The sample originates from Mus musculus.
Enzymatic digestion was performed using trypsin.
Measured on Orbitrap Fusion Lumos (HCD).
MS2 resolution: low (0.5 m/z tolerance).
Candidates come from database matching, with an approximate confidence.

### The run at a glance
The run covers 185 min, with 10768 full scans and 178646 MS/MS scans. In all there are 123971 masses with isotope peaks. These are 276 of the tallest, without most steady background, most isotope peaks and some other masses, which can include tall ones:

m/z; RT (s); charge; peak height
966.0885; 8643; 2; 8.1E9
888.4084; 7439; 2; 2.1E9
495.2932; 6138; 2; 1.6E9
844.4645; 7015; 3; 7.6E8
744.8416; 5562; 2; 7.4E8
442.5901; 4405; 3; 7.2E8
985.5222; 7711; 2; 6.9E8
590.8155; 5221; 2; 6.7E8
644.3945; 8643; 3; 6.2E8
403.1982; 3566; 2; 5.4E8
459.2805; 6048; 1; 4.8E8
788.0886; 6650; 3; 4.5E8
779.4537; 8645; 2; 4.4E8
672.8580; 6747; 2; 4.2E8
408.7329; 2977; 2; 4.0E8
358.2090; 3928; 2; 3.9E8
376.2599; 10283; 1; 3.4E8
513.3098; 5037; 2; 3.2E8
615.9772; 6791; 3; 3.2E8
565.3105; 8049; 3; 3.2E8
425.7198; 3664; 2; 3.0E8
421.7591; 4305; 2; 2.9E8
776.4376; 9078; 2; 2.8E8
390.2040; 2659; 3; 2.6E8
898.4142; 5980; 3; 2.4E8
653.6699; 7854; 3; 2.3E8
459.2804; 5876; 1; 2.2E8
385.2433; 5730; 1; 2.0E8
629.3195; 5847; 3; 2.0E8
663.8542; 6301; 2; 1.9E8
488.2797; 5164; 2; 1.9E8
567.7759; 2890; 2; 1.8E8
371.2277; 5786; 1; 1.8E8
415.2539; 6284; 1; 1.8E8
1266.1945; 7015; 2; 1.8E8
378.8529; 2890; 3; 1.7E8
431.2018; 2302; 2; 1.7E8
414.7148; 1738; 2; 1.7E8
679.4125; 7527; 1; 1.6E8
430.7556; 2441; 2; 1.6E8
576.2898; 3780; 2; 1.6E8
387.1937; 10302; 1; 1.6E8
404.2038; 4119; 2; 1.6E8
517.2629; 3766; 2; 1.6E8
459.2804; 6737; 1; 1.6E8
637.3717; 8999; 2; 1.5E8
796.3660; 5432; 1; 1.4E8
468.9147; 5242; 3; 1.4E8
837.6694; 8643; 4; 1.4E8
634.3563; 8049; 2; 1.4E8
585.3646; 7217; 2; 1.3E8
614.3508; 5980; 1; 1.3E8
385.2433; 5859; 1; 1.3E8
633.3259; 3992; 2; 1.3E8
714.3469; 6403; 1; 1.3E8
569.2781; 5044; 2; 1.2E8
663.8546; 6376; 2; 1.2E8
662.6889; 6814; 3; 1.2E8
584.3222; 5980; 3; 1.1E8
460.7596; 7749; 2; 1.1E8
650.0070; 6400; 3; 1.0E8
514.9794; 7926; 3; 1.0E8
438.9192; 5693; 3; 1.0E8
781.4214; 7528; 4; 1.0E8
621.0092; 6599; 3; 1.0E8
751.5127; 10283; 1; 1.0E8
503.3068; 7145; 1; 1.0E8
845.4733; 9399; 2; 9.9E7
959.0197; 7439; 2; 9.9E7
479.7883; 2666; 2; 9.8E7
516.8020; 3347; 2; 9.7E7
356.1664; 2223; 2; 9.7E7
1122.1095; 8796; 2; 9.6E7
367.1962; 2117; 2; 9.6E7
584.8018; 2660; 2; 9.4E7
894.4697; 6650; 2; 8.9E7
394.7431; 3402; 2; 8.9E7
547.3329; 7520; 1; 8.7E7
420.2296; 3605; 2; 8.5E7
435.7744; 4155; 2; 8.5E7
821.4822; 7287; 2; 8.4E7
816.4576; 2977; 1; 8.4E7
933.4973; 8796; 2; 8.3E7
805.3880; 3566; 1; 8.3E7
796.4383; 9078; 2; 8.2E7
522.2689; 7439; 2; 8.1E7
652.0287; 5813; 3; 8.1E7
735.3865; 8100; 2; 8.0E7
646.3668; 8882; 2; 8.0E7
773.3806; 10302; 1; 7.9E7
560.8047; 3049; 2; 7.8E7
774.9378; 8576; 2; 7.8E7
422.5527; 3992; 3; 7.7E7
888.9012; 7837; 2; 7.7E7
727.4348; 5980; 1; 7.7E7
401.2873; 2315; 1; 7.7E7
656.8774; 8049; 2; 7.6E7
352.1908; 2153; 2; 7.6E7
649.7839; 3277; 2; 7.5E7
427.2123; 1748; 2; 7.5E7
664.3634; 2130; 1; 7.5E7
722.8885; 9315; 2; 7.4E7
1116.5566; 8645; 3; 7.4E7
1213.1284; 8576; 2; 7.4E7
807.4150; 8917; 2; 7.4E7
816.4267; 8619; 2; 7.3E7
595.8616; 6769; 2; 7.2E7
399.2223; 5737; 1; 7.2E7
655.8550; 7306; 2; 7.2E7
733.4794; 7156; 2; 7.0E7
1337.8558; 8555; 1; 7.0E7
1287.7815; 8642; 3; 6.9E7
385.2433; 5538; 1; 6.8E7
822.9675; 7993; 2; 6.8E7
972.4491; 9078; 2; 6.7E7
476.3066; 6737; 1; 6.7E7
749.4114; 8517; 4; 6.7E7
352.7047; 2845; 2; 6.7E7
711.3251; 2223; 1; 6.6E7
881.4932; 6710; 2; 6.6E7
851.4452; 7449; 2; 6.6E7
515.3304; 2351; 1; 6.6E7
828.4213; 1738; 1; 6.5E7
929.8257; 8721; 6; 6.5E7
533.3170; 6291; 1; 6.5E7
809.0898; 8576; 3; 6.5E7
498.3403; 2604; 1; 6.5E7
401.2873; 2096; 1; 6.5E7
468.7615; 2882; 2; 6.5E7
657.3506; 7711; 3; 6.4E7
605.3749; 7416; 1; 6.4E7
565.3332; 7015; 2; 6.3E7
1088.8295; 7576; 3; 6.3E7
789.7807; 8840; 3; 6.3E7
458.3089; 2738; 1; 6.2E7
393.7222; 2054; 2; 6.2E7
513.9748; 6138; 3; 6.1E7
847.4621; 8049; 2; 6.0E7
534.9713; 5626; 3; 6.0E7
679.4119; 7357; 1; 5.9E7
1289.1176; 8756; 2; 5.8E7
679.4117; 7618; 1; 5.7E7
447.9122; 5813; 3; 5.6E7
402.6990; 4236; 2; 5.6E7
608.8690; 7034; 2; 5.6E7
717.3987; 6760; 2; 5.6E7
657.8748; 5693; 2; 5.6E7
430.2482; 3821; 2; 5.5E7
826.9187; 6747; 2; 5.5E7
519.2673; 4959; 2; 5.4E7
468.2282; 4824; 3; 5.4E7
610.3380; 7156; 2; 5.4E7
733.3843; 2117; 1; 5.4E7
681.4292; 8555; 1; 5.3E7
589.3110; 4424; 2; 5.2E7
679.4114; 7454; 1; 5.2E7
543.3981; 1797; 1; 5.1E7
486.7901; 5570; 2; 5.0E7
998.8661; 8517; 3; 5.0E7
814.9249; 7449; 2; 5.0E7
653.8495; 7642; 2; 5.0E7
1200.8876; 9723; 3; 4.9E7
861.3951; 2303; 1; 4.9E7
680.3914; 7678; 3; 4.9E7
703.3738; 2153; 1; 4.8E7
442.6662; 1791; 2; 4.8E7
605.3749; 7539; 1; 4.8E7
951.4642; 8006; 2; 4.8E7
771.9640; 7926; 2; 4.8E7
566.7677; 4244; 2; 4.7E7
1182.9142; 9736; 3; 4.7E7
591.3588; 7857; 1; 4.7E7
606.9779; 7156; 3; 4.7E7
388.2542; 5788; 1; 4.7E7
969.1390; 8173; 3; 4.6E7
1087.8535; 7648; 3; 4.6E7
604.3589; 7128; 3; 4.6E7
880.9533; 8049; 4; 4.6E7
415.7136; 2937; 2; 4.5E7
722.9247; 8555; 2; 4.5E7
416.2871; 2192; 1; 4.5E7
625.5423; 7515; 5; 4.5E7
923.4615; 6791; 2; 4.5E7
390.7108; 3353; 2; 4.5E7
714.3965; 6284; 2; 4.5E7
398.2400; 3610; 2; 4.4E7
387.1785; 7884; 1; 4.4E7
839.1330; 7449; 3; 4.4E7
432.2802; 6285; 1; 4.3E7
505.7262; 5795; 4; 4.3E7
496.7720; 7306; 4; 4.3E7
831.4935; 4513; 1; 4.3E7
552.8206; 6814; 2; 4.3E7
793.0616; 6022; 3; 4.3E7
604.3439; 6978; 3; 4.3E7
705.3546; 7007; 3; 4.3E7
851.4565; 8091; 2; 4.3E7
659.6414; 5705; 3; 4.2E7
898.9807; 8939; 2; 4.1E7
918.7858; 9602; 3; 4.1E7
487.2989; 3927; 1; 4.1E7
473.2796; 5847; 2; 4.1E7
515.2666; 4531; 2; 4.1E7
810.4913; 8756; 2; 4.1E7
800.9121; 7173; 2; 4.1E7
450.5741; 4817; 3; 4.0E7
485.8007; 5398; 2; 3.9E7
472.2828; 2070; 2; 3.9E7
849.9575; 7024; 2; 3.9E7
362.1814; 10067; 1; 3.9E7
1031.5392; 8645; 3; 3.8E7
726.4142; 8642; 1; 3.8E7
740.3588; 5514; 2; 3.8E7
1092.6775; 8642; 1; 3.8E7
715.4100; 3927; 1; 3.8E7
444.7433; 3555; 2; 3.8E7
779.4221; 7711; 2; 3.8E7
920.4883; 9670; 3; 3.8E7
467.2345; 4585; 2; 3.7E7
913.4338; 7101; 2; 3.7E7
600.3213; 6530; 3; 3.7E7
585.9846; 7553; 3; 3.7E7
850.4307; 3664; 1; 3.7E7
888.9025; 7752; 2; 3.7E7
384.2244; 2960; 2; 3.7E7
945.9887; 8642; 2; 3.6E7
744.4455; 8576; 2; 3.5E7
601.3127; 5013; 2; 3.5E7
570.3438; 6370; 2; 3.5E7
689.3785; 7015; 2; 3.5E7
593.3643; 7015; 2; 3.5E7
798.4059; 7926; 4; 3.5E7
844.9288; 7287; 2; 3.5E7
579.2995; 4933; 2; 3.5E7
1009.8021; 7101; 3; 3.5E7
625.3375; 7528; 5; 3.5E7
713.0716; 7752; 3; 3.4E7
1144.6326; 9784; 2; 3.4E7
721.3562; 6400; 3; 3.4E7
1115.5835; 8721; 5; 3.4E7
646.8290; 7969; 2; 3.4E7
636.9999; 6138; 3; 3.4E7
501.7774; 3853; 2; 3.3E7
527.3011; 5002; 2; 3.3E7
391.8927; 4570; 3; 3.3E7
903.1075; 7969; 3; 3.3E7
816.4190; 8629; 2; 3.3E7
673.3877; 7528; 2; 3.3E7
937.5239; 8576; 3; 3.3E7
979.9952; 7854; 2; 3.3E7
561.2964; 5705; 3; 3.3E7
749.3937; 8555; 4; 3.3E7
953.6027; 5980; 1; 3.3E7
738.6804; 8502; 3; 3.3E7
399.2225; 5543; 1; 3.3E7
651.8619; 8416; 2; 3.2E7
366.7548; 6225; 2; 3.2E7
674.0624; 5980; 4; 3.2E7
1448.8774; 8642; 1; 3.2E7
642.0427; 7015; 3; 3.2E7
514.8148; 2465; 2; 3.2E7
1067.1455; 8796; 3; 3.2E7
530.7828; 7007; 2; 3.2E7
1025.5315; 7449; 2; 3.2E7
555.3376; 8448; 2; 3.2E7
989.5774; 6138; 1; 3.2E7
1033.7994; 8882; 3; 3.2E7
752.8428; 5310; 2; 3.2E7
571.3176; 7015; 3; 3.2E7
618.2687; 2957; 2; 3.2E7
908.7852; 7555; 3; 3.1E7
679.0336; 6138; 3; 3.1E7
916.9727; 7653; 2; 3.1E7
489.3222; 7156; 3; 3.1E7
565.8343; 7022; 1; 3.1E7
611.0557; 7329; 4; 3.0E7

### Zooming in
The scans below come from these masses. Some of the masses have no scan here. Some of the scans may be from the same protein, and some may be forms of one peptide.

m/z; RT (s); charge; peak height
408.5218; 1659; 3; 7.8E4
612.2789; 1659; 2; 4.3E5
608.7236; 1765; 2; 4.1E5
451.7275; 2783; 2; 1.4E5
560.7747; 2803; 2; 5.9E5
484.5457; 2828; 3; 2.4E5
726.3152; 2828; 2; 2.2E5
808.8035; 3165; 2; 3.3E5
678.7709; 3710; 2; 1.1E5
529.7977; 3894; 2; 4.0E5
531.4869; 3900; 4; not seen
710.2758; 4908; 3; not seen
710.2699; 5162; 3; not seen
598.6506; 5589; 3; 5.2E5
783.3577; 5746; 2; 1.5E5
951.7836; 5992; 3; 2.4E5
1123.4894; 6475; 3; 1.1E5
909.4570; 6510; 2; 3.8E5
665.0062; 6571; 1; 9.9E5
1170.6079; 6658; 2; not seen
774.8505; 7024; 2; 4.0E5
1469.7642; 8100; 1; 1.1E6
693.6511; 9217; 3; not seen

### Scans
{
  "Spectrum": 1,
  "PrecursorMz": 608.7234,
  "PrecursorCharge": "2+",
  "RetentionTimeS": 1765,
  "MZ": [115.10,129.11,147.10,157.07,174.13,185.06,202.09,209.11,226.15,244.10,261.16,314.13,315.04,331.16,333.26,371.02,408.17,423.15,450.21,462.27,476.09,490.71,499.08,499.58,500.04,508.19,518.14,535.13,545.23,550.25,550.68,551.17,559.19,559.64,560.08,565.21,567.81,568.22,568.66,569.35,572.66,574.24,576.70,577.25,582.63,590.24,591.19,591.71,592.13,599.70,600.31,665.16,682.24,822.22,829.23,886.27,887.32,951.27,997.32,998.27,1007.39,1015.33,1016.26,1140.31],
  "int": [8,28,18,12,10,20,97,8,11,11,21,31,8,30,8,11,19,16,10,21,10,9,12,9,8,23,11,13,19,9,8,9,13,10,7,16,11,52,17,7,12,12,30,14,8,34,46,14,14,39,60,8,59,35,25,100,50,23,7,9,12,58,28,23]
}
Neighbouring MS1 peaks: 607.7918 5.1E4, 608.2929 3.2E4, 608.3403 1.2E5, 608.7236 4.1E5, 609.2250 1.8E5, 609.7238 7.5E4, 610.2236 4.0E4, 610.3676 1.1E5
Best hit: SNEGM(ox)NC(cam)M(ox)NK 0.99
Identified fragments: [(129.11, "y1-H2O"), (147.10, "y1"), (174.13, "a2"), (185.06, "b2-NH3"), (202.09, "b2"), (244.10, "y2-NH3"), (261.16, "y2"), (314.13, "b3-NH3"), (331.16, "b3"), (371.02, "b4-NH3"), (408.17, "y3"), (508.19, "y8 2+"), (518.14, "b5-NH3"), (535.13, "b5"), (550.25, "y4-H2O"), (551.17, "y4-NH3"), (565.21, "y9 2+"), (568.22, "y4"), (599.70, "parent-H2O 2+"), (682.24, "y5"), (829.23, "y6"), (886.27, "y7"), (887.32, "y7 13C"), (997.32, "y8-H2O"), (998.27, "y8-NH3"), (1015.33, "y8"), (1016.26, "y8 13C")]

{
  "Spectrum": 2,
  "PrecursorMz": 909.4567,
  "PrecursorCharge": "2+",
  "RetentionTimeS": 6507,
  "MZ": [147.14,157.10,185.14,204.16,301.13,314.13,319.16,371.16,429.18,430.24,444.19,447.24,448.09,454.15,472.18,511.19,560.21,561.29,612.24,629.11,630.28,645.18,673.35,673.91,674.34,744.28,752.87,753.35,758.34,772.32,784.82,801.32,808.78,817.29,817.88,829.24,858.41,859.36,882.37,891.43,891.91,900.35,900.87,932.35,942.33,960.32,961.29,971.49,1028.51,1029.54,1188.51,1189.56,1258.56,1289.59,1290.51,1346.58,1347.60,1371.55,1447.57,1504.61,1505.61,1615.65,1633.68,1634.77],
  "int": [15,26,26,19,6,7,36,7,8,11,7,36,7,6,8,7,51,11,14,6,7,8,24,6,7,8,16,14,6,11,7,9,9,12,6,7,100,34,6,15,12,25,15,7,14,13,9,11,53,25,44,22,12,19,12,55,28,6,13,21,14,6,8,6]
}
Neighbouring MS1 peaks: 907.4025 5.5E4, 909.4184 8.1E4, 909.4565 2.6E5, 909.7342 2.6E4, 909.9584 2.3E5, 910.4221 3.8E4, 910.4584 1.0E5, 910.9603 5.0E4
Best hit: ALEGTGTC(cam)GIGQILQDGK 0.99
Identified fragments: [(147.14, "y1"), (157.10, "a2"), (185.14, "b2"), (204.16, "y2"), (301.13, "y3-H2O"), (314.13, "b3"), (319.16, "y3"), (371.16, "b4"), (429.18, "y4-H2O"), (444.19, "a5"), (447.24, "y4"), (448.09, "y4 13C"), (454.15, "b5-H2O"), (472.18, "b5"), (511.19, "b6-H2O"), (560.21, "y5"), (561.29, "y5 13C"), (612.24, "b7-H2O"), (630.28, "b7"), (645.18, "y12 2+"), (673.35, "y6"), (673.91, "y13 2+"), (752.87, "y15 2+"), (772.32, "b8-H2O"), (801.32, "y7"), (817.29, "y16 2+"), (829.24, "b9-H2O"), (858.41, "y8"), (859.36, "y8 13C"), (900.35, "parent-H2O 2+"), (932.35, "a10"), (942.33, "b10-H2O"), (960.32, "b10"), (961.29, "b10 13C"), (971.49, "y9"), (1028.51, "y10"), (1029.54, "y10 13C"), (1188.51, "y11"), (1189.56, "y11 13C"), (1258.56, "b13"), (1289.59, "y12"), (1290.51, "y12 13C"), (1346.58, "y13"), (1347.60, "y13 13C"), (1371.55, "b14"), (1447.57, "y14"), (1504.61, "y15"), (1505.61, "y15 13C"), (1615.65, "y16-H2O"), (1633.68, "y16"), (1634.77, "y16 13C")]

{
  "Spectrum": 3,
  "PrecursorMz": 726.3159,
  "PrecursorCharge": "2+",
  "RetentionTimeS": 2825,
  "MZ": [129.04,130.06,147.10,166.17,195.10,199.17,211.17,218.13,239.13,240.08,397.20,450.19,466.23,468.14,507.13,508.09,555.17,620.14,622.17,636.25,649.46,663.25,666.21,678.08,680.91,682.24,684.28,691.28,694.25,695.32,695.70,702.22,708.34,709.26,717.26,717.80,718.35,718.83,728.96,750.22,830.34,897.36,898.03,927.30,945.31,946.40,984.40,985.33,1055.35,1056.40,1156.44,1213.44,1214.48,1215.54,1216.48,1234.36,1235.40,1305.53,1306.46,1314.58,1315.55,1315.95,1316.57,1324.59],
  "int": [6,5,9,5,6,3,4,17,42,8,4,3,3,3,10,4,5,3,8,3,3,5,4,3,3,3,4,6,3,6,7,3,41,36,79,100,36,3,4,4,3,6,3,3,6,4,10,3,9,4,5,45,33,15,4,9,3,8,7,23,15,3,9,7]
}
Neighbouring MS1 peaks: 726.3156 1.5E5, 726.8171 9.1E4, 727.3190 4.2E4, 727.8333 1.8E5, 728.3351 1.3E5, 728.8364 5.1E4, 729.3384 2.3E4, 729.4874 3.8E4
Best hit: HTGTASFQDC(cam)EAK 0.99
Identified fragments: [(129.04, "y1-H2O"), (147.10, "y1"), (211.17, "a2"), (218.13, "y2"), (239.13, "b2"), (397.20, "b4"), (450.19, "b5-H2O"), (468.14, "b5"), (507.13, "y4"), (508.09, "y4 13C"), (555.17, "b6"), (622.17, "y5"), (684.28, "b7-H2O"), (702.22, "b7"), (717.26, "parent-H2O 2+"), (750.22, "y6"), (830.34, "b8"), (897.36, "y7"), (927.30, "b9-H2O"), (945.31, "b9"), (946.40, "b9 13C"), (984.40, "y8"), (985.33, "y8 13C"), (1055.35, "y9"), (1056.40, "y9 13C"), (1156.44, "y10"), (1213.44, "y11"), (1214.48, "y11 13C"), (1234.36, "b11"), (1235.40, "b11 13C"), (1305.53, "b12"), (1306.46, "b12 13C"), (1314.58, "y12"), (1315.55, "y12 13C")]

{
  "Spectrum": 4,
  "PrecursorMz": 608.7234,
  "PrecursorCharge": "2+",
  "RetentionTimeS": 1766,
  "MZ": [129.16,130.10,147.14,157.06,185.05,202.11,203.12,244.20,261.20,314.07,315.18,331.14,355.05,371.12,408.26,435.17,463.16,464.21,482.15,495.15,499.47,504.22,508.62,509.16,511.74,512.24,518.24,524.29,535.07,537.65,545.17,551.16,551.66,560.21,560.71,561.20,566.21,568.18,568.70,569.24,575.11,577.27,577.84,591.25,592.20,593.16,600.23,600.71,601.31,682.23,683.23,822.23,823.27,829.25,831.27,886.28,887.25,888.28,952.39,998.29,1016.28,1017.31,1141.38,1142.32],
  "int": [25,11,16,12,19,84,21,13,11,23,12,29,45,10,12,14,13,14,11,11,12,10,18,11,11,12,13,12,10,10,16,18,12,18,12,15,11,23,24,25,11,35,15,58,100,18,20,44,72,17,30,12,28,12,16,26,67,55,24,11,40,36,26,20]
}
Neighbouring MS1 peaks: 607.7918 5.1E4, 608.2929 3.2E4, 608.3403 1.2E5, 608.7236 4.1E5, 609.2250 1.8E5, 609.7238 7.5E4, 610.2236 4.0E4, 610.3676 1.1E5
The same precursor as scan 1 and at about the same time. Recurring here: that scan's b5, y1, y2, y3, y4, y5, y6 and y7.
Best hit: SNEGM(ox)NC(cam)M(ox)NK 0.99
Identified fragments: [(129.16, "y1-H2O"), (147.14, "y1"), (185.05, "b2-NH3"), (202.11, "b2"), (244.20, "y2-NH3"), (261.20, "y2"), (314.07, "b3-NH3"), (331.14, "b3"), (371.12, "b4-NH3"), (408.26, "y3"), (518.24, "b5-NH3"), (535.07, "b5"), (551.16, "y4-NH3"), (568.18, "y4"), (600.71, "parent-NH3 2+"), (682.23, "y5"), (829.25, "y6"), (886.28, "y7")]

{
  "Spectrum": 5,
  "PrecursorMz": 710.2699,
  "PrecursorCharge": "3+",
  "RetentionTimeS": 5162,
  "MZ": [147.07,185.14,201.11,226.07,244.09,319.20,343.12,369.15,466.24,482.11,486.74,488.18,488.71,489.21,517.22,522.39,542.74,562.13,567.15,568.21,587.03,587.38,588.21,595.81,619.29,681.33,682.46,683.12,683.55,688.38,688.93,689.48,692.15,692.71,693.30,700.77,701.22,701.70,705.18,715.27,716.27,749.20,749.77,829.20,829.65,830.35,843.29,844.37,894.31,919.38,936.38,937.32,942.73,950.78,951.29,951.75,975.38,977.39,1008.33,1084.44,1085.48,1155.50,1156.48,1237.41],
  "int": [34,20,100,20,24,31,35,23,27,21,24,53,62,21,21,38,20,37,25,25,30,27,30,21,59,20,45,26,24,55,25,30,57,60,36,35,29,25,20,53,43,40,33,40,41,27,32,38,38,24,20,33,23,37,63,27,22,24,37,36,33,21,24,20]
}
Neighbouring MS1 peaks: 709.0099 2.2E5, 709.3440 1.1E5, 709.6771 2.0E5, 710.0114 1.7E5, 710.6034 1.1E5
Best hit: DINEC(cam)LM(ox)NN(deam)GGC(cam)DHFC(cam)R 0.85 / DINEC(cam)LM(ox)N(deam)NGGC(cam)DHFC(cam)R 0.10
Identified fragments under the best match: [(201.11, "a2"), (343.12, "b3"), (482.11, "y3"), (562.13, "y9 2+"), (619.29, "y4 or y10 2+"), (692.71, "y11 2+"), (749.20, "y12 2+"), (829.65, "y13 2+"), (894.31, "y6"), (950.78, "y15 2+"), (951.29, "y7"), (1008.33, "y8"), (1237.41, "y10")]

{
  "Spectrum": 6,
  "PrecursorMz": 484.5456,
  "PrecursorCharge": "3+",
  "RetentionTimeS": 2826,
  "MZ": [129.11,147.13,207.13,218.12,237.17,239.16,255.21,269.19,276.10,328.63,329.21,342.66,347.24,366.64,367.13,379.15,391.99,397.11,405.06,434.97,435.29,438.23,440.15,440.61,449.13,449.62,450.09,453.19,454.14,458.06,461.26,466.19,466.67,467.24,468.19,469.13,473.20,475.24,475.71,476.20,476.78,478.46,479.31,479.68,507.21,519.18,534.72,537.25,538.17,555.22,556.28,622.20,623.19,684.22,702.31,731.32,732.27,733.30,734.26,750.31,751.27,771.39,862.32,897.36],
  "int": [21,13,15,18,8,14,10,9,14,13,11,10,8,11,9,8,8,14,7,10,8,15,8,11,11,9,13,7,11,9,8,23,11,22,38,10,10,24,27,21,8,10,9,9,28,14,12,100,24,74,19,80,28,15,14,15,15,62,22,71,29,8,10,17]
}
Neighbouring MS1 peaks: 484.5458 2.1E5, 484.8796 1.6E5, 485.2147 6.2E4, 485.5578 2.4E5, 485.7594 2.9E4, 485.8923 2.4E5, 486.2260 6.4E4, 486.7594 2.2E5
Same neutral mass as scan 3, in a different charge state and at about the same time. Shared peaks include that scan's b6, b7, y1, y2, y4, y5, y6 and y7.
Best hit: HTGTASFQDC(cam)EAK 0.99
Identified fragments: [(129.11, "y1-H2O"), (147.13, "y1"), (218.12, "y2"), (239.16, "b2"), (329.21, "y3-H2O"), (342.66, "b7-H2O 2+"), (347.24, "y3"), (379.15, "b4-H2O"), (397.11, "b4"), (449.13, "y7 2+"), (468.19, "b5"), (469.13, "b5 13C"), (473.20, "b9 2+"), (507.21, "y4"), (537.25, "b6-H2O"), (538.17, "b6-H2O 13C"), (555.22, "b6"), (556.28, "b6 13C"), (622.20, "y5"), (623.19, "y5 13C"), (702.31, "b7"), (733.30, "y6-NH3"), (734.26, "y6-NH3 13C"), (750.31, "y6"), (751.27, "y6 13C"), (897.36, "y7")]

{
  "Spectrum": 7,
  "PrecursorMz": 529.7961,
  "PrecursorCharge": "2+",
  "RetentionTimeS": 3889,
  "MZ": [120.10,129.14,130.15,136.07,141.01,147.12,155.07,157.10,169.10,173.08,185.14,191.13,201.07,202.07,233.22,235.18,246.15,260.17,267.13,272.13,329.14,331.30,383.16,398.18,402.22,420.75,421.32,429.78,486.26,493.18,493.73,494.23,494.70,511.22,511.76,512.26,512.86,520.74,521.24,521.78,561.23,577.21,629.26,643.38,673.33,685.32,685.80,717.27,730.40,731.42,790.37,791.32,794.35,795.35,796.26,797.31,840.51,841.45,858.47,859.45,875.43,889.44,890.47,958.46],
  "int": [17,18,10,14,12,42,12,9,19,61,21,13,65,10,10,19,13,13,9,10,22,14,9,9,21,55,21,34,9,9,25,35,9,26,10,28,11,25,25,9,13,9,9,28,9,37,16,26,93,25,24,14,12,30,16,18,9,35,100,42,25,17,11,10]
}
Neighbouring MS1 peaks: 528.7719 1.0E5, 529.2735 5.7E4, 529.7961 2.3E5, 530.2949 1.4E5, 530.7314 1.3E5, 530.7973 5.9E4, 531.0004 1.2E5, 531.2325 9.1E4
Best hit: AEQSLQAAIK 0.99
Identified fragments: [(129.14, "y1-H2O"), (147.12, "y1"), (173.08, "a2"), (201.07, "b2"), (260.17, "y2"), (329.14, "b3"), (331.30, "y3"), (398.18, "b4-H2O"), (402.22, "y4"), (429.78, "y8 2+"), (494.23, "y9 2+"), (511.22, "b5-H2O"), (512.26, "b5-NH3 or y5-H2O"), (520.74, "parent-H2O 2+"), (643.38, "y6"), (730.40, "y7"), (731.42, "y7 13C"), (840.51, "y8-H2O"), (841.45, "y8-NH3"), (858.47, "y8"), (859.45, "y8 13C")]

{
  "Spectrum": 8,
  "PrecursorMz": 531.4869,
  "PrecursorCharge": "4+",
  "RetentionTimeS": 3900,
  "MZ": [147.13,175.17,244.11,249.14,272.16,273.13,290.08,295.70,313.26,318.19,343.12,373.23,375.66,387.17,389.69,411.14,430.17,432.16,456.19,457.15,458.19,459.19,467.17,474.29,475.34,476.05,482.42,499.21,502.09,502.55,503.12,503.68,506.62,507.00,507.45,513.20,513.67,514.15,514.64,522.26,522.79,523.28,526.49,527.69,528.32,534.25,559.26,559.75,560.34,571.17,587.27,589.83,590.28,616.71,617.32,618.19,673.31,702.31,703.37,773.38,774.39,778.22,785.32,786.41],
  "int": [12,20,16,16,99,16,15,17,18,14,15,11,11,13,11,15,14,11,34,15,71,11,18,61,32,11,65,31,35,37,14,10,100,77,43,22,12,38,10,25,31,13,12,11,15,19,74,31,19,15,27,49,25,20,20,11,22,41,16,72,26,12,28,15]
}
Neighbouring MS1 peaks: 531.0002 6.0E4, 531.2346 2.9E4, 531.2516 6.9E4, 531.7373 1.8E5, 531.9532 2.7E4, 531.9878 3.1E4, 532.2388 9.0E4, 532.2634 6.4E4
Best hit: RDWSKSDQDDGSASTHSSR as its M+1 isotope 0.99
Identified fragments: [(175.17, "y1"), (272.16, "b2"), (430.17, "a3"), (458.19, "b3"), (459.19, "b3 13C"), (502.55, "y10 2+ or b8 2+"), (559.75, "b9 2+"), (587.27, "y5"), (617.32, "b10 2+"), (673.31, "b5")]

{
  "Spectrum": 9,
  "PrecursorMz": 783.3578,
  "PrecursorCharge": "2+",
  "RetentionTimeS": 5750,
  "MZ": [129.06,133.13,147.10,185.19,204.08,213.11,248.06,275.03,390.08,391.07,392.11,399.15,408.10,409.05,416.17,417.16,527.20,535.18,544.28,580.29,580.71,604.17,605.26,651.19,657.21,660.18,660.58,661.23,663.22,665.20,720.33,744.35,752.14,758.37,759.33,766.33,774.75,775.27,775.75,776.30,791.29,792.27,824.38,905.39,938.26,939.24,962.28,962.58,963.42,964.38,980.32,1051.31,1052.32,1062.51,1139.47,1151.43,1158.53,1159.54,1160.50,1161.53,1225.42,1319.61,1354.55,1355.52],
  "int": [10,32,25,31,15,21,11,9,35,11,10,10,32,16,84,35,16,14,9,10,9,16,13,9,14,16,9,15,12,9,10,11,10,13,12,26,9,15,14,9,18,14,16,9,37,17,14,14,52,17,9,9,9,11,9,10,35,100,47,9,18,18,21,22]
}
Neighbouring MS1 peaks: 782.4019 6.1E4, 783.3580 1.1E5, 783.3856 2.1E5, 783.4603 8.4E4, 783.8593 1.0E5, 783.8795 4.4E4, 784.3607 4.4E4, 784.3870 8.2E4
Best hit: C(cam)SC(cam)PVGFTLQPDGK 0.99
Identified fragments: [(129.06, "y1-H2O"), (133.13, "a1"), (147.10, "y1"), (204.08, "y2"), (248.06, "b2"), (390.08, "b3-H2O"), (391.07, "b3-H2O 13C"), (399.15, "y4-NH3"), (408.10, "b3"), (416.17, "y4"), (527.20, "y5-NH3"), (544.28, "y5"), (604.17, "b5"), (657.21, "y6"), (661.23, "b6"), (758.37, "y7"), (905.39, "y8"), (962.58, "y9"), (1158.53, "y11")]

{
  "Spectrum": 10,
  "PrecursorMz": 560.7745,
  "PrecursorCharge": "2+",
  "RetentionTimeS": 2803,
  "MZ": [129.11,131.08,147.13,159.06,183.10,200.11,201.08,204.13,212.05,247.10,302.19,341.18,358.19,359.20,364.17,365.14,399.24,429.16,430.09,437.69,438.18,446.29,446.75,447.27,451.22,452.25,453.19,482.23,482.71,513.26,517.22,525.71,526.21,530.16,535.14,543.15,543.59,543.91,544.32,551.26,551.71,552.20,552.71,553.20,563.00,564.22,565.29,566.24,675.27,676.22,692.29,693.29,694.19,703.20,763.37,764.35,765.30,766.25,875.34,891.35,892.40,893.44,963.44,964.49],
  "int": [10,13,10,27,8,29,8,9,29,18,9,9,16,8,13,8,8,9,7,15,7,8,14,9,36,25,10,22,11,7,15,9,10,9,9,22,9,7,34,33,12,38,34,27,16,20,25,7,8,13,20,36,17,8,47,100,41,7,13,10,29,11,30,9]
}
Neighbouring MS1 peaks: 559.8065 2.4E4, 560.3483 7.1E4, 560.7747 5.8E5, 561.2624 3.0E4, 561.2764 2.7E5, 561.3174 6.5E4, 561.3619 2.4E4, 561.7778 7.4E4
Best hit: ASAQAQLSC(cam)GK 0.99
Identified fragments: [(129.11, "y1-H2O"), (131.08, "a2"), (147.13, "y1"), (159.06, "b2"), (204.13, "y2"), (212.05, "b3-H2O"), (341.18, "b4-NH3"), (358.19, "b4"), (364.17, "y3"), (429.16, "b5"), (446.29, "y8 2+"), (451.22, "y4"), (552.20, "parent-H2O 2+"), (552.71, "parent-NH3 2+"), (564.22, "y5"), (675.27, "y6-NH3"), (692.29, "y6"), (763.37, "y7"), (891.35, "y8")]

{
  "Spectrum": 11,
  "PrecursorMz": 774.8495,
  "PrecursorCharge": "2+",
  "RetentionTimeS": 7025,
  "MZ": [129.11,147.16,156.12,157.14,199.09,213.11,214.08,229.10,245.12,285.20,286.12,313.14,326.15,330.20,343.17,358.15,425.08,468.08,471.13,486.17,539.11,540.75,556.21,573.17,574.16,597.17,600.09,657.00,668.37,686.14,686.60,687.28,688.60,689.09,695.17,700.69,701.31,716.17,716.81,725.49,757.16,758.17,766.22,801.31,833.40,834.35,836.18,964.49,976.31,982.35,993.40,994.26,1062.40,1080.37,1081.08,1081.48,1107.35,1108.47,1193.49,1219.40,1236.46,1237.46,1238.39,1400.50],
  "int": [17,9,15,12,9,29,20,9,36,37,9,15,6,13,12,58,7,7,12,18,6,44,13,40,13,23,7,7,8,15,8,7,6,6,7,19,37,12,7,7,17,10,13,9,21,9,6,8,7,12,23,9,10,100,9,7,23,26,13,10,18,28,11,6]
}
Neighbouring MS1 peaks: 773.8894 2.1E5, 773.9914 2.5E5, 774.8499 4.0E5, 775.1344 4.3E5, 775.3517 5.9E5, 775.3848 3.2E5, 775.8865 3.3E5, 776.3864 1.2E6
Best hit: VGGVENC(cam)FLSC(cam)LGH 0.99
Identified fragments: [(129.11, "a2"), (156.12, "y1"), (213.11, "y2"), (214.08, "b3"), (285.20, "a4"), (313.14, "b4"), (326.15, "y3"), (425.08, "b5-NH3"), (468.08, "y4-H2O"), (486.17, "y4"), (539.11, "b6-NH3"), (556.21, "b6"), (573.17, "y5"), (574.16, "y5 13C"), (686.14, "y6"), (716.17, "b7"), (725.49, "y13 2+"), (833.40, "y7"), (834.35, "y7 13C"), (976.31, "b9"), (993.40, "y8"), (994.26, "y8 13C"), (1107.35, "y9"), (1219.40, "y10-NH3"), (1236.46, "y10")]

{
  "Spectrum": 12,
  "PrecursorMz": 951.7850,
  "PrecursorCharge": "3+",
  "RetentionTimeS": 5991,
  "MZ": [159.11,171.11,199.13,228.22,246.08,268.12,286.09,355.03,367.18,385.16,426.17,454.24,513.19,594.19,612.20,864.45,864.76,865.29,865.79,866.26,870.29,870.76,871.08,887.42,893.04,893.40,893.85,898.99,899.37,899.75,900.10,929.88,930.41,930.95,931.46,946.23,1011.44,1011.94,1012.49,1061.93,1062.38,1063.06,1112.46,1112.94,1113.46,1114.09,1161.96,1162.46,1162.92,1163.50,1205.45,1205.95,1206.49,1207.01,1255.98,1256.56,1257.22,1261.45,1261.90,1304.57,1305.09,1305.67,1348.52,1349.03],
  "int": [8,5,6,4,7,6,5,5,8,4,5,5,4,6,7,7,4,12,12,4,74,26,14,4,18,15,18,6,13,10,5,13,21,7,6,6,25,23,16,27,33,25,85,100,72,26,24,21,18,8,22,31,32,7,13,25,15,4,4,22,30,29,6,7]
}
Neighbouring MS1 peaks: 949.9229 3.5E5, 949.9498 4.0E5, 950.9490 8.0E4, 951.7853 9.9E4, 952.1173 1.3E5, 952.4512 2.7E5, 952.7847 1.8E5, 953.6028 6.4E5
Best hit: SASPTSVTTYETC(cam)QTYERPIAFTSR 0.90
Identified fragments: [(159.11, "b2"), (228.22, "b3-H2O"), (246.08, "b3"), (426.17, "b5-H2O"), (513.19, "b6-H2O"), (612.20, "b7-H2O"), (865.29, "y14 2+"), (870.29, "y22 3+"), (899.37, "y23 3+"), (929.88, "y15 2+"), (1011.44, "y16 2+"), (1062.38, "y17 2+"), (1112.94, "y18 2+"), (1161.96, "y19 2+"), (1205.95, "y20 2+"), (1256.56, "y21 2+"), (1305.09, "y22 2+"), (1348.52, "y23 2+")]

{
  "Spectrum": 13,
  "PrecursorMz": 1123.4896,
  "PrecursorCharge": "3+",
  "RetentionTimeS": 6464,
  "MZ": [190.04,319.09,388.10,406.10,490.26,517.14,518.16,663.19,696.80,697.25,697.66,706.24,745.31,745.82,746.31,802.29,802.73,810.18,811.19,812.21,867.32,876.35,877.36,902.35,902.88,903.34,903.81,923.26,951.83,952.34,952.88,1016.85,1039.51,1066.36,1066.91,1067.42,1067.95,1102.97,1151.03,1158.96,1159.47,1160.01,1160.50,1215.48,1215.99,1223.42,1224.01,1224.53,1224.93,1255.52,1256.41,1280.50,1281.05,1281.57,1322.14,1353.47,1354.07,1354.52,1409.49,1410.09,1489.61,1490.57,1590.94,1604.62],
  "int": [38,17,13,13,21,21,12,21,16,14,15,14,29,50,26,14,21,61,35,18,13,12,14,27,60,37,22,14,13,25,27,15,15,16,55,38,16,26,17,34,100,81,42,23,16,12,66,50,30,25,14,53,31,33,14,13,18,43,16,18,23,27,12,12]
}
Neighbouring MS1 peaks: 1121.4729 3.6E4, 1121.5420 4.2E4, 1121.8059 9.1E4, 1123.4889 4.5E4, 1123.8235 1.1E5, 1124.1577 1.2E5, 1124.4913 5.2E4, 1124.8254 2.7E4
Best hit: (ac)-M(ox)ESEQM(ox)LEGQTQVAENPHSEYGLTDSVER 0.99
Identified fragments: [(190.04, "b1"), (319.09, "b2"), (388.10, "b3-H2O"), (406.10, "b3"), (490.26, "y4"), (517.14, "b4-H2O"), (663.19, "b5"), (696.80, "y12 2+"), (706.24, "y6"), (745.31, "y13 2+"), (802.73, "y14 2+"), (810.18, "b6"), (811.19, "b6 13C"), (867.32, "y15 2+"), (876.35, "y8"), (902.35, "y16 2+"), (923.26, "b7"), (952.34, "y17 2+"), (1039.51, "y9"), (1066.91, "y19 2+"), (1159.47, "y21 2+"), (1224.01, "y22 2+"), (1255.52, "y11"), (1256.41, "y11 13C"), (1280.50, "y23 2+"), (1354.07, "y24 2+"), (1489.61, "y13"), (1490.57, "y13 13C")]

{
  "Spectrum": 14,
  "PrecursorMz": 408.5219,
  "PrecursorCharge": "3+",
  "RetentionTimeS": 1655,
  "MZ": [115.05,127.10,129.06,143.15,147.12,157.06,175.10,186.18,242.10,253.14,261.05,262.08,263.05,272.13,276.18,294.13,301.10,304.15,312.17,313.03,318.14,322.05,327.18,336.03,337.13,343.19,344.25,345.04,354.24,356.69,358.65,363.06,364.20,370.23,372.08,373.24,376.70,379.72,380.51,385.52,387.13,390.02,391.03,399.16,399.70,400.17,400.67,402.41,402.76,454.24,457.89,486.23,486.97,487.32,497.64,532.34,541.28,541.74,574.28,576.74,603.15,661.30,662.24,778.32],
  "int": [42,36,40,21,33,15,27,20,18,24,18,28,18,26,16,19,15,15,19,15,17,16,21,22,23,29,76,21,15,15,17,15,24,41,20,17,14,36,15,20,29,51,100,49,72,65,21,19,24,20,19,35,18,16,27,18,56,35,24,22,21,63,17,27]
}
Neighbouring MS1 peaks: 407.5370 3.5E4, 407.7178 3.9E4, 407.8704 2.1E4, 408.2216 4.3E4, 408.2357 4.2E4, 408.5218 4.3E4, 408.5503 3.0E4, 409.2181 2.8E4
Best hit: AASSESSGDREK 0.99
Identified fragments: [(115.05, "a2"), (129.06, "y1-H2O"), (143.15, "b2"), (147.12, "y1"), (276.18, "y2"), (390.02, "y7 2+"), (402.76, "parent-H2O 3+"), (454.24, "y8 2+"), (497.64, "y9 2+"), (541.28, "y10 2+"), (576.74, "y11 2+"), (778.32, "y7")]

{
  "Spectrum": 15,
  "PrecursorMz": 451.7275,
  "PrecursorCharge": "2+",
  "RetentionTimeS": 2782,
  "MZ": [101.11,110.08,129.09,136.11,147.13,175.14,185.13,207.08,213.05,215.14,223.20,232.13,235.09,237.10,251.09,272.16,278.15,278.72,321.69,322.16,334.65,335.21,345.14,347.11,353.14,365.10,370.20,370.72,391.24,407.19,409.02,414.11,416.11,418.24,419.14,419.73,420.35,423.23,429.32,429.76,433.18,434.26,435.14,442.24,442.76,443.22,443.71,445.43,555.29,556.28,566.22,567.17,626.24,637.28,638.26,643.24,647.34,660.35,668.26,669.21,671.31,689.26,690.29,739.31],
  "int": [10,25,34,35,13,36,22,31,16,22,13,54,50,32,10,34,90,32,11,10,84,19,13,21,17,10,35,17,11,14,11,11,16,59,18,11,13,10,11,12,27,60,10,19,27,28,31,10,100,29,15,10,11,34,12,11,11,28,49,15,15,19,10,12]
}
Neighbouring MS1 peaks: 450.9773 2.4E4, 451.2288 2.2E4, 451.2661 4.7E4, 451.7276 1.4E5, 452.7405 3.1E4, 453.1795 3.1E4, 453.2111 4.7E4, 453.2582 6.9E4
Best hit: YALHADGR 0.99
Identified fragments: [(110.08, "immonium H"), (175.14, "y1"), (207.08, "a2"), (215.14, "y2-NH3"), (232.13, "y2"), (235.09, "b2"), (278.15, "y5 2+"), (334.65, "y6 2+"), (347.11, "y3"), (370.20, "y7 2+"), (418.24, "y4"), (419.14, "y4 13C"), (442.76, "parent-H2O 2+"), (555.29, "y5"), (668.26, "y6"), (669.21, "y6 13C"), (671.31, "b6"), (739.31, "y7")]

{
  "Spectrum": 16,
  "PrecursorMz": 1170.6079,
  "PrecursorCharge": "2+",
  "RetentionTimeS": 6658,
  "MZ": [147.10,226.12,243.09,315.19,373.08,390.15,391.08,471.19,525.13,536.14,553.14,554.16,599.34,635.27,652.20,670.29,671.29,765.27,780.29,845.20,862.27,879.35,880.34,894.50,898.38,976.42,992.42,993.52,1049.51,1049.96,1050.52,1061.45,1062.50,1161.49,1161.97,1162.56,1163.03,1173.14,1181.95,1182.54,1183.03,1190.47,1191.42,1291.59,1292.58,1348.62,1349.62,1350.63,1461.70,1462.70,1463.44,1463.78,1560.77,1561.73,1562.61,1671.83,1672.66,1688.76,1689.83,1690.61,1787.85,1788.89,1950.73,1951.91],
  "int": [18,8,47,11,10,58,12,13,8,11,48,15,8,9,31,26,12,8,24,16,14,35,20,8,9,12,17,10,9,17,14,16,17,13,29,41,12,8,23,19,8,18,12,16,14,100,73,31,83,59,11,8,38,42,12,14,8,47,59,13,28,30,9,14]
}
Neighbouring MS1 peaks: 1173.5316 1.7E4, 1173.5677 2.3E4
Best hit: NQFYVQVLGTEYEVAQRPAK 0.99
Identified fragments: [(147.10, "y1"), (226.12, "b2-NH3"), (243.09, "b2"), (315.19, "y3"), (373.08, "b3-NH3"), (390.15, "b3"), (391.08, "b3 13C"), (471.19, "y4"), (525.13, "a4"), (536.14, "b4-NH3"), (553.14, "b4"), (554.16, "b4 13C"), (599.34, "y5"), (635.27, "b5-NH3"), (652.20, "b5"), (670.29, "y6"), (671.29, "y6 13C"), (780.29, "b6"), (845.20, "y15 2+"), (862.27, "b7-NH3"), (879.35, "b7"), (880.34, "b7 13C"), (894.50, "y16 2+"), (898.38, "y8"), (976.42, "y17 2+"), (992.42, "b8"), (993.52, "b8 13C"), (1049.51, "b9"), (1049.96, "y18 2+"), (1061.45, "y9"), (1161.49, "parent-H2O 2+"), (1162.56, "parent-NH3 2+"), (1190.47, "y10"), (1191.42, "y10 13C"), (1291.59, "y11"), (1292.58, "y11 13C"), (1348.62, "y12"), (1349.62, "y12 13C"), (1461.70, "y13"), (1462.70, "y13 13C"), (1560.77, "y14"), (1561.73, "y14 13C"), (1671.83, "y15-NH3"), (1672.66, "y15-NH3 13C"), (1688.76, "y15"), (1689.83, "y15 13C"), (1787.85, "y16"), (1788.89, "y16 13C")]

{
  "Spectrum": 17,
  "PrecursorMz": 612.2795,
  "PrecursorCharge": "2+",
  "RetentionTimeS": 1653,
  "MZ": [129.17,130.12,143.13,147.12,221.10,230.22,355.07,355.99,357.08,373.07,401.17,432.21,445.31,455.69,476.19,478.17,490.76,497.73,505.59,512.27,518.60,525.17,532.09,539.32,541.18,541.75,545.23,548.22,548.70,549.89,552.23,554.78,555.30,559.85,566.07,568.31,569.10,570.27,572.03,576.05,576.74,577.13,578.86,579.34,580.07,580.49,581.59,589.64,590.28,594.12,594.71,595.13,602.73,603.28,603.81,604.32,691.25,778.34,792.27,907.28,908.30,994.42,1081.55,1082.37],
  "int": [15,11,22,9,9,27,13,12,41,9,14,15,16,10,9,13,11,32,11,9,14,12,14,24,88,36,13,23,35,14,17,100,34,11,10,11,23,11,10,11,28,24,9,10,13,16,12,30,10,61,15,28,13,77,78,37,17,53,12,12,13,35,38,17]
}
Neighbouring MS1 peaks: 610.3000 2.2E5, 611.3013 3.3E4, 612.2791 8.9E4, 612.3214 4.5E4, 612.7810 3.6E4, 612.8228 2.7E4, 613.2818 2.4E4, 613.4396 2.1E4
The same neutral mass as scan 14, in a different charge state and at about the same time. Shared peaks include scan 14's b2, y1, y7, y9 2+, y10 2+ and y11 2+.
Best hit: AASSESSGDREK 0.99
Identified fragments: [(129.17, "y1-H2O"), (143.13, "b2"), (147.12, "y1"), (230.22, "b3"), (432.21, "y3"), (497.73, "y9 2+"), (541.18, "y10 2+"), (576.74, "y11 2+"), (603.28, "parent-H2O 2+"), (691.25, "y6"), (778.34, "y7"), (792.27, "b9"), (907.28, "y8"), (994.42, "y9"), (1081.55, "y10"), (1082.37, "y10 13C")]

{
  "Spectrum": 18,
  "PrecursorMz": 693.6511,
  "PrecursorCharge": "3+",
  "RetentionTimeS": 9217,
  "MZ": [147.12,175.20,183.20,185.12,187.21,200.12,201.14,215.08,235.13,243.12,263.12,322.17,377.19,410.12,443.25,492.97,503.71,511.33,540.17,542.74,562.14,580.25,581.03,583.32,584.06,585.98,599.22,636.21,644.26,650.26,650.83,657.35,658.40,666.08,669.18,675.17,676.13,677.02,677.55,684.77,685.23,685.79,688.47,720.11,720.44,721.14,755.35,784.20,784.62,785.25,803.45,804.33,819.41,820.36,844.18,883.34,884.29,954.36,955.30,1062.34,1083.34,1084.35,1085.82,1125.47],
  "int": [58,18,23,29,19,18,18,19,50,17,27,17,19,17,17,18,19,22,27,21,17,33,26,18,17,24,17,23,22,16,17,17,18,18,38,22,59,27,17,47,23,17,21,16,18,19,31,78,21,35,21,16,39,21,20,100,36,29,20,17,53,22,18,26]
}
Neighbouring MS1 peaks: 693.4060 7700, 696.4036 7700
Best hit: VYFDETAQEIVDEFAM(ox)R 0.99
Identified fragments: [(175.20, "y1"), (235.13, "a2"), (263.12, "b2"), (322.17, "y2"), (410.12, "b3"), (540.17, "y4"), (599.22, "b10 2+"), (636.21, "b5-H2O"), (669.18, "y5"), (755.35, "b6"), (784.20, "y6"), (883.34, "y7"), (884.29, "y7 13C"), (954.36, "b8"), (955.30, "b8 13C"), (1083.34, "b9"), (1084.35, "b9 13C"), (1125.47, "y9")]

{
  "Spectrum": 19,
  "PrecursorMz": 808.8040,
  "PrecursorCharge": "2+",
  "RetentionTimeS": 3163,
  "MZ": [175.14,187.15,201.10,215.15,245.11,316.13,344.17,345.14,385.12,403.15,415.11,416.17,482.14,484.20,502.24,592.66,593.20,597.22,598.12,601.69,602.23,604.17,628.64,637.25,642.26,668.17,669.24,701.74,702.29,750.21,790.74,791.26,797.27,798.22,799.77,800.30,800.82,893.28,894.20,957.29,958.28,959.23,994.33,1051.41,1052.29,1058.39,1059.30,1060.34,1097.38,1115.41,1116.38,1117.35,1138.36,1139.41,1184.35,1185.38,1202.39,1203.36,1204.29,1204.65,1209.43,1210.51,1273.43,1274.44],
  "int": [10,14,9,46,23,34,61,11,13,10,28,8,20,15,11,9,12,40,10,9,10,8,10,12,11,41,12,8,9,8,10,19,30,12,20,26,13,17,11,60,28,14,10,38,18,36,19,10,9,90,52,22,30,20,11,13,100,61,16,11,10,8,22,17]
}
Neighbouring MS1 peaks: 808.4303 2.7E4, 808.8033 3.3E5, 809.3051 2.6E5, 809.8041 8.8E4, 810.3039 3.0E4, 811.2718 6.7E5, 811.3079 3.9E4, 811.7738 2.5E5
Best hit: VDEASGTC(cam)EADC(cam)M(ox)R 0.99
Identified fragments: [(175.14, "y1"), (187.15, "a2"), (215.15, "b2"), (316.13, "a3"), (344.17, "b3"), (415.11, "b4"), (416.17, "b4 13C"), (482.14, "y3"), (484.20, "b5-H2O"), (502.24, "b5"), (597.22, "y4"), (598.12, "y4 13C"), (601.69, "y10 2+"), (637.25, "y11 2+"), (642.26, "b7-H2O"), (668.17, "y5"), (669.24, "y5 13C"), (701.74, "y12 2+"), (797.27, "y6"), (798.22, "y6 13C"), (799.77, "parent-H2O 2+"), (957.29, "y7"), (958.28, "y7 13C"), (1058.39, "y8"), (1059.30, "y8 13C"), (1097.38, "y9-H2O"), (1115.41, "y9"), (1116.38, "y9 13C"), (1184.35, "y10-H2O"), (1185.38, "y10-NH3"), (1202.39, "y10"), (1203.36, "y10 13C"), (1273.43, "y11"), (1274.44, "y11 13C")]

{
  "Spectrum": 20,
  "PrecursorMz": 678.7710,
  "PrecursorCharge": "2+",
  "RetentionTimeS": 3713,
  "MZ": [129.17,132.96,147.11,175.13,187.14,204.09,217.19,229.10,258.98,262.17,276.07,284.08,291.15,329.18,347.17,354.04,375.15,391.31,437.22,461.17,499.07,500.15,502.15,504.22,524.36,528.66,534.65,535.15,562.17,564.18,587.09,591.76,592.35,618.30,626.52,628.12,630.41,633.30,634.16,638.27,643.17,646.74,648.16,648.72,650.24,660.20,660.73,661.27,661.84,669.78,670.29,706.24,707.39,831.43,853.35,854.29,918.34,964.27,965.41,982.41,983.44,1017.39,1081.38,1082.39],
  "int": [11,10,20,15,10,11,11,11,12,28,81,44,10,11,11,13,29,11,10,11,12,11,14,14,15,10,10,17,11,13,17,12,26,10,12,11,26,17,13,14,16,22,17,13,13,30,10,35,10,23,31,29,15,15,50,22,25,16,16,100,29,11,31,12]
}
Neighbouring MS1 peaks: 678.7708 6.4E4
Best hit: DC(cam)VEM(ox)NGC(cam)LSR 0.99
Identified fragments: [(175.13, "y1"), (262.17, "y2"), (276.07, "b2"), (347.17, "a3"), (375.15, "b3 or y3"), (504.22, "b4"), (535.15, "y4"), (592.35, "y5"), (633.30, "b5-H2O"), (669.78, "parent-H2O 2+"), (706.24, "y6"), (707.39, "y6 13C"), (853.35, "y7"), (854.29, "y7 13C"), (982.41, "y8"), (983.44, "y8 13C"), (1081.38, "y9"), (1082.39, "y9 13C")]

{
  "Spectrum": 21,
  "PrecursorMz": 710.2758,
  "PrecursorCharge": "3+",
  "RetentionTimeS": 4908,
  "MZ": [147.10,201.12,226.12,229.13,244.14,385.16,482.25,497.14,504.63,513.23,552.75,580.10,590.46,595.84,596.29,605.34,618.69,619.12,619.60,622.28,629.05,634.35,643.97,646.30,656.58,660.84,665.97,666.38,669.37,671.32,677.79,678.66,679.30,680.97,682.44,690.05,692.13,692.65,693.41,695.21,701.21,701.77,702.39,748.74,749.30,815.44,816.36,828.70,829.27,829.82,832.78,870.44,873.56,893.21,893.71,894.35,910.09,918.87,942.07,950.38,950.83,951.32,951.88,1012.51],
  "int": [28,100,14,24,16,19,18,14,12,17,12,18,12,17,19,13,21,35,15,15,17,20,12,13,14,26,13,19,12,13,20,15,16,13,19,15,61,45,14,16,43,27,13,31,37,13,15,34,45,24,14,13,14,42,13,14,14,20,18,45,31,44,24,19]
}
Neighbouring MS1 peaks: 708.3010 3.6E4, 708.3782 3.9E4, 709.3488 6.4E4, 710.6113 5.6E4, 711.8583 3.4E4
Best hit: DINEC(cam)LM(ox)NNGGC(cam)DHFC(cam)R as its M+1 isotope 0.99
Identified fragments: [(201.12, "a2"), (229.13, "b2"), (482.25, "y3"), (504.63, "y8 2+"), (618.69, "y10 2+"), (619.12, "y4"), (692.13, "y11 2+"), (748.74, "y12 2+"), (829.27, "y13 2+"), (893.21, "y14 2+"), (950.38, "y15 2+")]

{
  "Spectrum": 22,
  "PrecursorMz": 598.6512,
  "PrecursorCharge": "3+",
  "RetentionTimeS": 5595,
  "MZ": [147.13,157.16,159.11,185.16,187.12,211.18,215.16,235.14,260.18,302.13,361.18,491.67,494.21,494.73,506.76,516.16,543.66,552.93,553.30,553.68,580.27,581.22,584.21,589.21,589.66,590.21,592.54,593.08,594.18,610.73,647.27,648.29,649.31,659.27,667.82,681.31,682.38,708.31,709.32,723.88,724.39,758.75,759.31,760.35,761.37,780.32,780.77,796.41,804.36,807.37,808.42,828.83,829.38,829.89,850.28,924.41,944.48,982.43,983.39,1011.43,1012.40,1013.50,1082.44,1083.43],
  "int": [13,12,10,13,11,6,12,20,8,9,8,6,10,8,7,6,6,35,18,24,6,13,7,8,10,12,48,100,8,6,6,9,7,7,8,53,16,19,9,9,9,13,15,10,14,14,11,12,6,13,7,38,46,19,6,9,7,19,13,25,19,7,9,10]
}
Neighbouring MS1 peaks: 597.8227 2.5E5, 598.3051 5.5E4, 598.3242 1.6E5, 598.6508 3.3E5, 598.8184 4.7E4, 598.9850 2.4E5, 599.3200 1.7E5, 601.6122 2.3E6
Best hit: HPLLDNC(cam)HVTFVTLK 0.99
Identified fragments: [(147.13, "y1"), (235.14, "b2"), (260.18, "y2"), (361.18, "y3"), (494.21, "b8 2+"), (552.93, "y9 2+"), (589.21, "y5-H2O"), (592.54, "parent-H2O 3+"), (708.31, "y6"), (709.32, "y6 13C"), (723.88, "y12 2+"), (780.32, "y13 2+"), (807.37, "y7"), (808.42, "y7 13C"), (829.38, "y14 2+"), (850.28, "b7"), (944.48, "y8")]

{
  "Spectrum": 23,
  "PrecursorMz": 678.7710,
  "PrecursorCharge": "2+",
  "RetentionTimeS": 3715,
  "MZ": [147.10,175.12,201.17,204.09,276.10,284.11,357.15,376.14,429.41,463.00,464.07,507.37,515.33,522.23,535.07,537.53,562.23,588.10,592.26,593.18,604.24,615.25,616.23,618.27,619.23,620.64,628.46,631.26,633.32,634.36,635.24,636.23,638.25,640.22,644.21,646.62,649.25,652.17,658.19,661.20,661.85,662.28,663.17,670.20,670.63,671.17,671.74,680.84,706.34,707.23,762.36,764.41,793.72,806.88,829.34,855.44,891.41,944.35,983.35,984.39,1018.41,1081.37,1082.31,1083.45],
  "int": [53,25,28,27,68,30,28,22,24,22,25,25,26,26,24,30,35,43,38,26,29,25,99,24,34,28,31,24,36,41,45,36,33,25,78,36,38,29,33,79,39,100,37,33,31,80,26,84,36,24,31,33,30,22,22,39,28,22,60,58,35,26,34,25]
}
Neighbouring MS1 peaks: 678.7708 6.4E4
Same precursor as scan 20 and at about the same time. Recurring here: that scan's b2, y1, y4, y5, y6 and y9.
Best hit: DC(cam)VEM(ox)NGC(cam)LSR 0.90
Identified fragments: [(175.12, "y1"), (276.10, "b2"), (357.15, "b3-H2O"), (535.07, "y4"), (592.26, "y5"), (670.20, "parent-H2O 2+"), (706.34, "y6"), (1081.37, "y9")]

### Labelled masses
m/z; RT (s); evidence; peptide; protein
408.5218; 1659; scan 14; AASSESSGDREK; Sf3b2
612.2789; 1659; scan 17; AASSESSGDREK; Sf3b2
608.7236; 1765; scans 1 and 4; SNEGM(ox)NC(cam)M(ox)NK; Scube1
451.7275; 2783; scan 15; YALHADGR; Scube1
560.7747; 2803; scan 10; ASAQAQLSC(cam)GK; Scube1
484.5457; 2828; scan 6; HTGTASFQDC(cam)EAK; Scube1
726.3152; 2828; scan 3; HTGTASFQDC(cam)EAK; Scube1
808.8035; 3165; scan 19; VDEASGTC(cam)EADC(cam)M(ox)R; Scube1
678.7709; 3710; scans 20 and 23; DC(cam)VEM(ox)NGC(cam)LSR; Scube1
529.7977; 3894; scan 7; AEQSLQAAIK; Scube1
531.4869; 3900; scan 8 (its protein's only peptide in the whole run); RDWSKSDQDDGSASTHSSR as its M+1 isotope; Nktr (rests on one peptide)
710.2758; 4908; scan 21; DINEC(cam)LM(ox)NNGGC(cam)DHFC(cam)R as its M+1 isotope; Scube1
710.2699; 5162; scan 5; DINEC(cam)LM(ox)NN(deam)GGC(cam)DHFC(cam)R (site uncertain); Scube1
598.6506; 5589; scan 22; HPLLDNC(cam)HVTFVTLK; Scube1
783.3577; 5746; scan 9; C(cam)SC(cam)PVGFTLQPDGK; Scube1
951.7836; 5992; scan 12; SASPTSVTTYETC(cam)QTYERPIAFTSR; Scube1
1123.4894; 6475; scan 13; (ac)-M(ox)ESEQM(ox)LEGQTQVAENPHSEYGLTDSVER; Dpy30
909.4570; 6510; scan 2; ALEGTGTC(cam)GIGQILQDGK; Scube1
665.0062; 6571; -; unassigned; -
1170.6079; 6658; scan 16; NQFYVQVLGTEYEVAQRPAK; Scube1
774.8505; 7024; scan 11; VGGVENC(cam)FLSC(cam)LGH; Scube1
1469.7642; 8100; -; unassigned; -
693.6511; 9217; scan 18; VYFDETAQEIVDEFAM(ox)R; Unc13b

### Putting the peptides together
- Scans 1, 2, 3, 4, 5, 6, 7, 9, 10, 11, 12, 15, 16, 19, 20, 21, 22 and 23: 14 peptides of Signal peptide, CUB and EGF-like domain-containing protein 1 (Scube1, Q6NZL8). These scans cover residues 160-169, 232-239, 295-308, 312-328, 430-440, 443-467, 543-557, 588-601, 604-613, 622-659, 758-770 and 890-914 of its 1018 residues.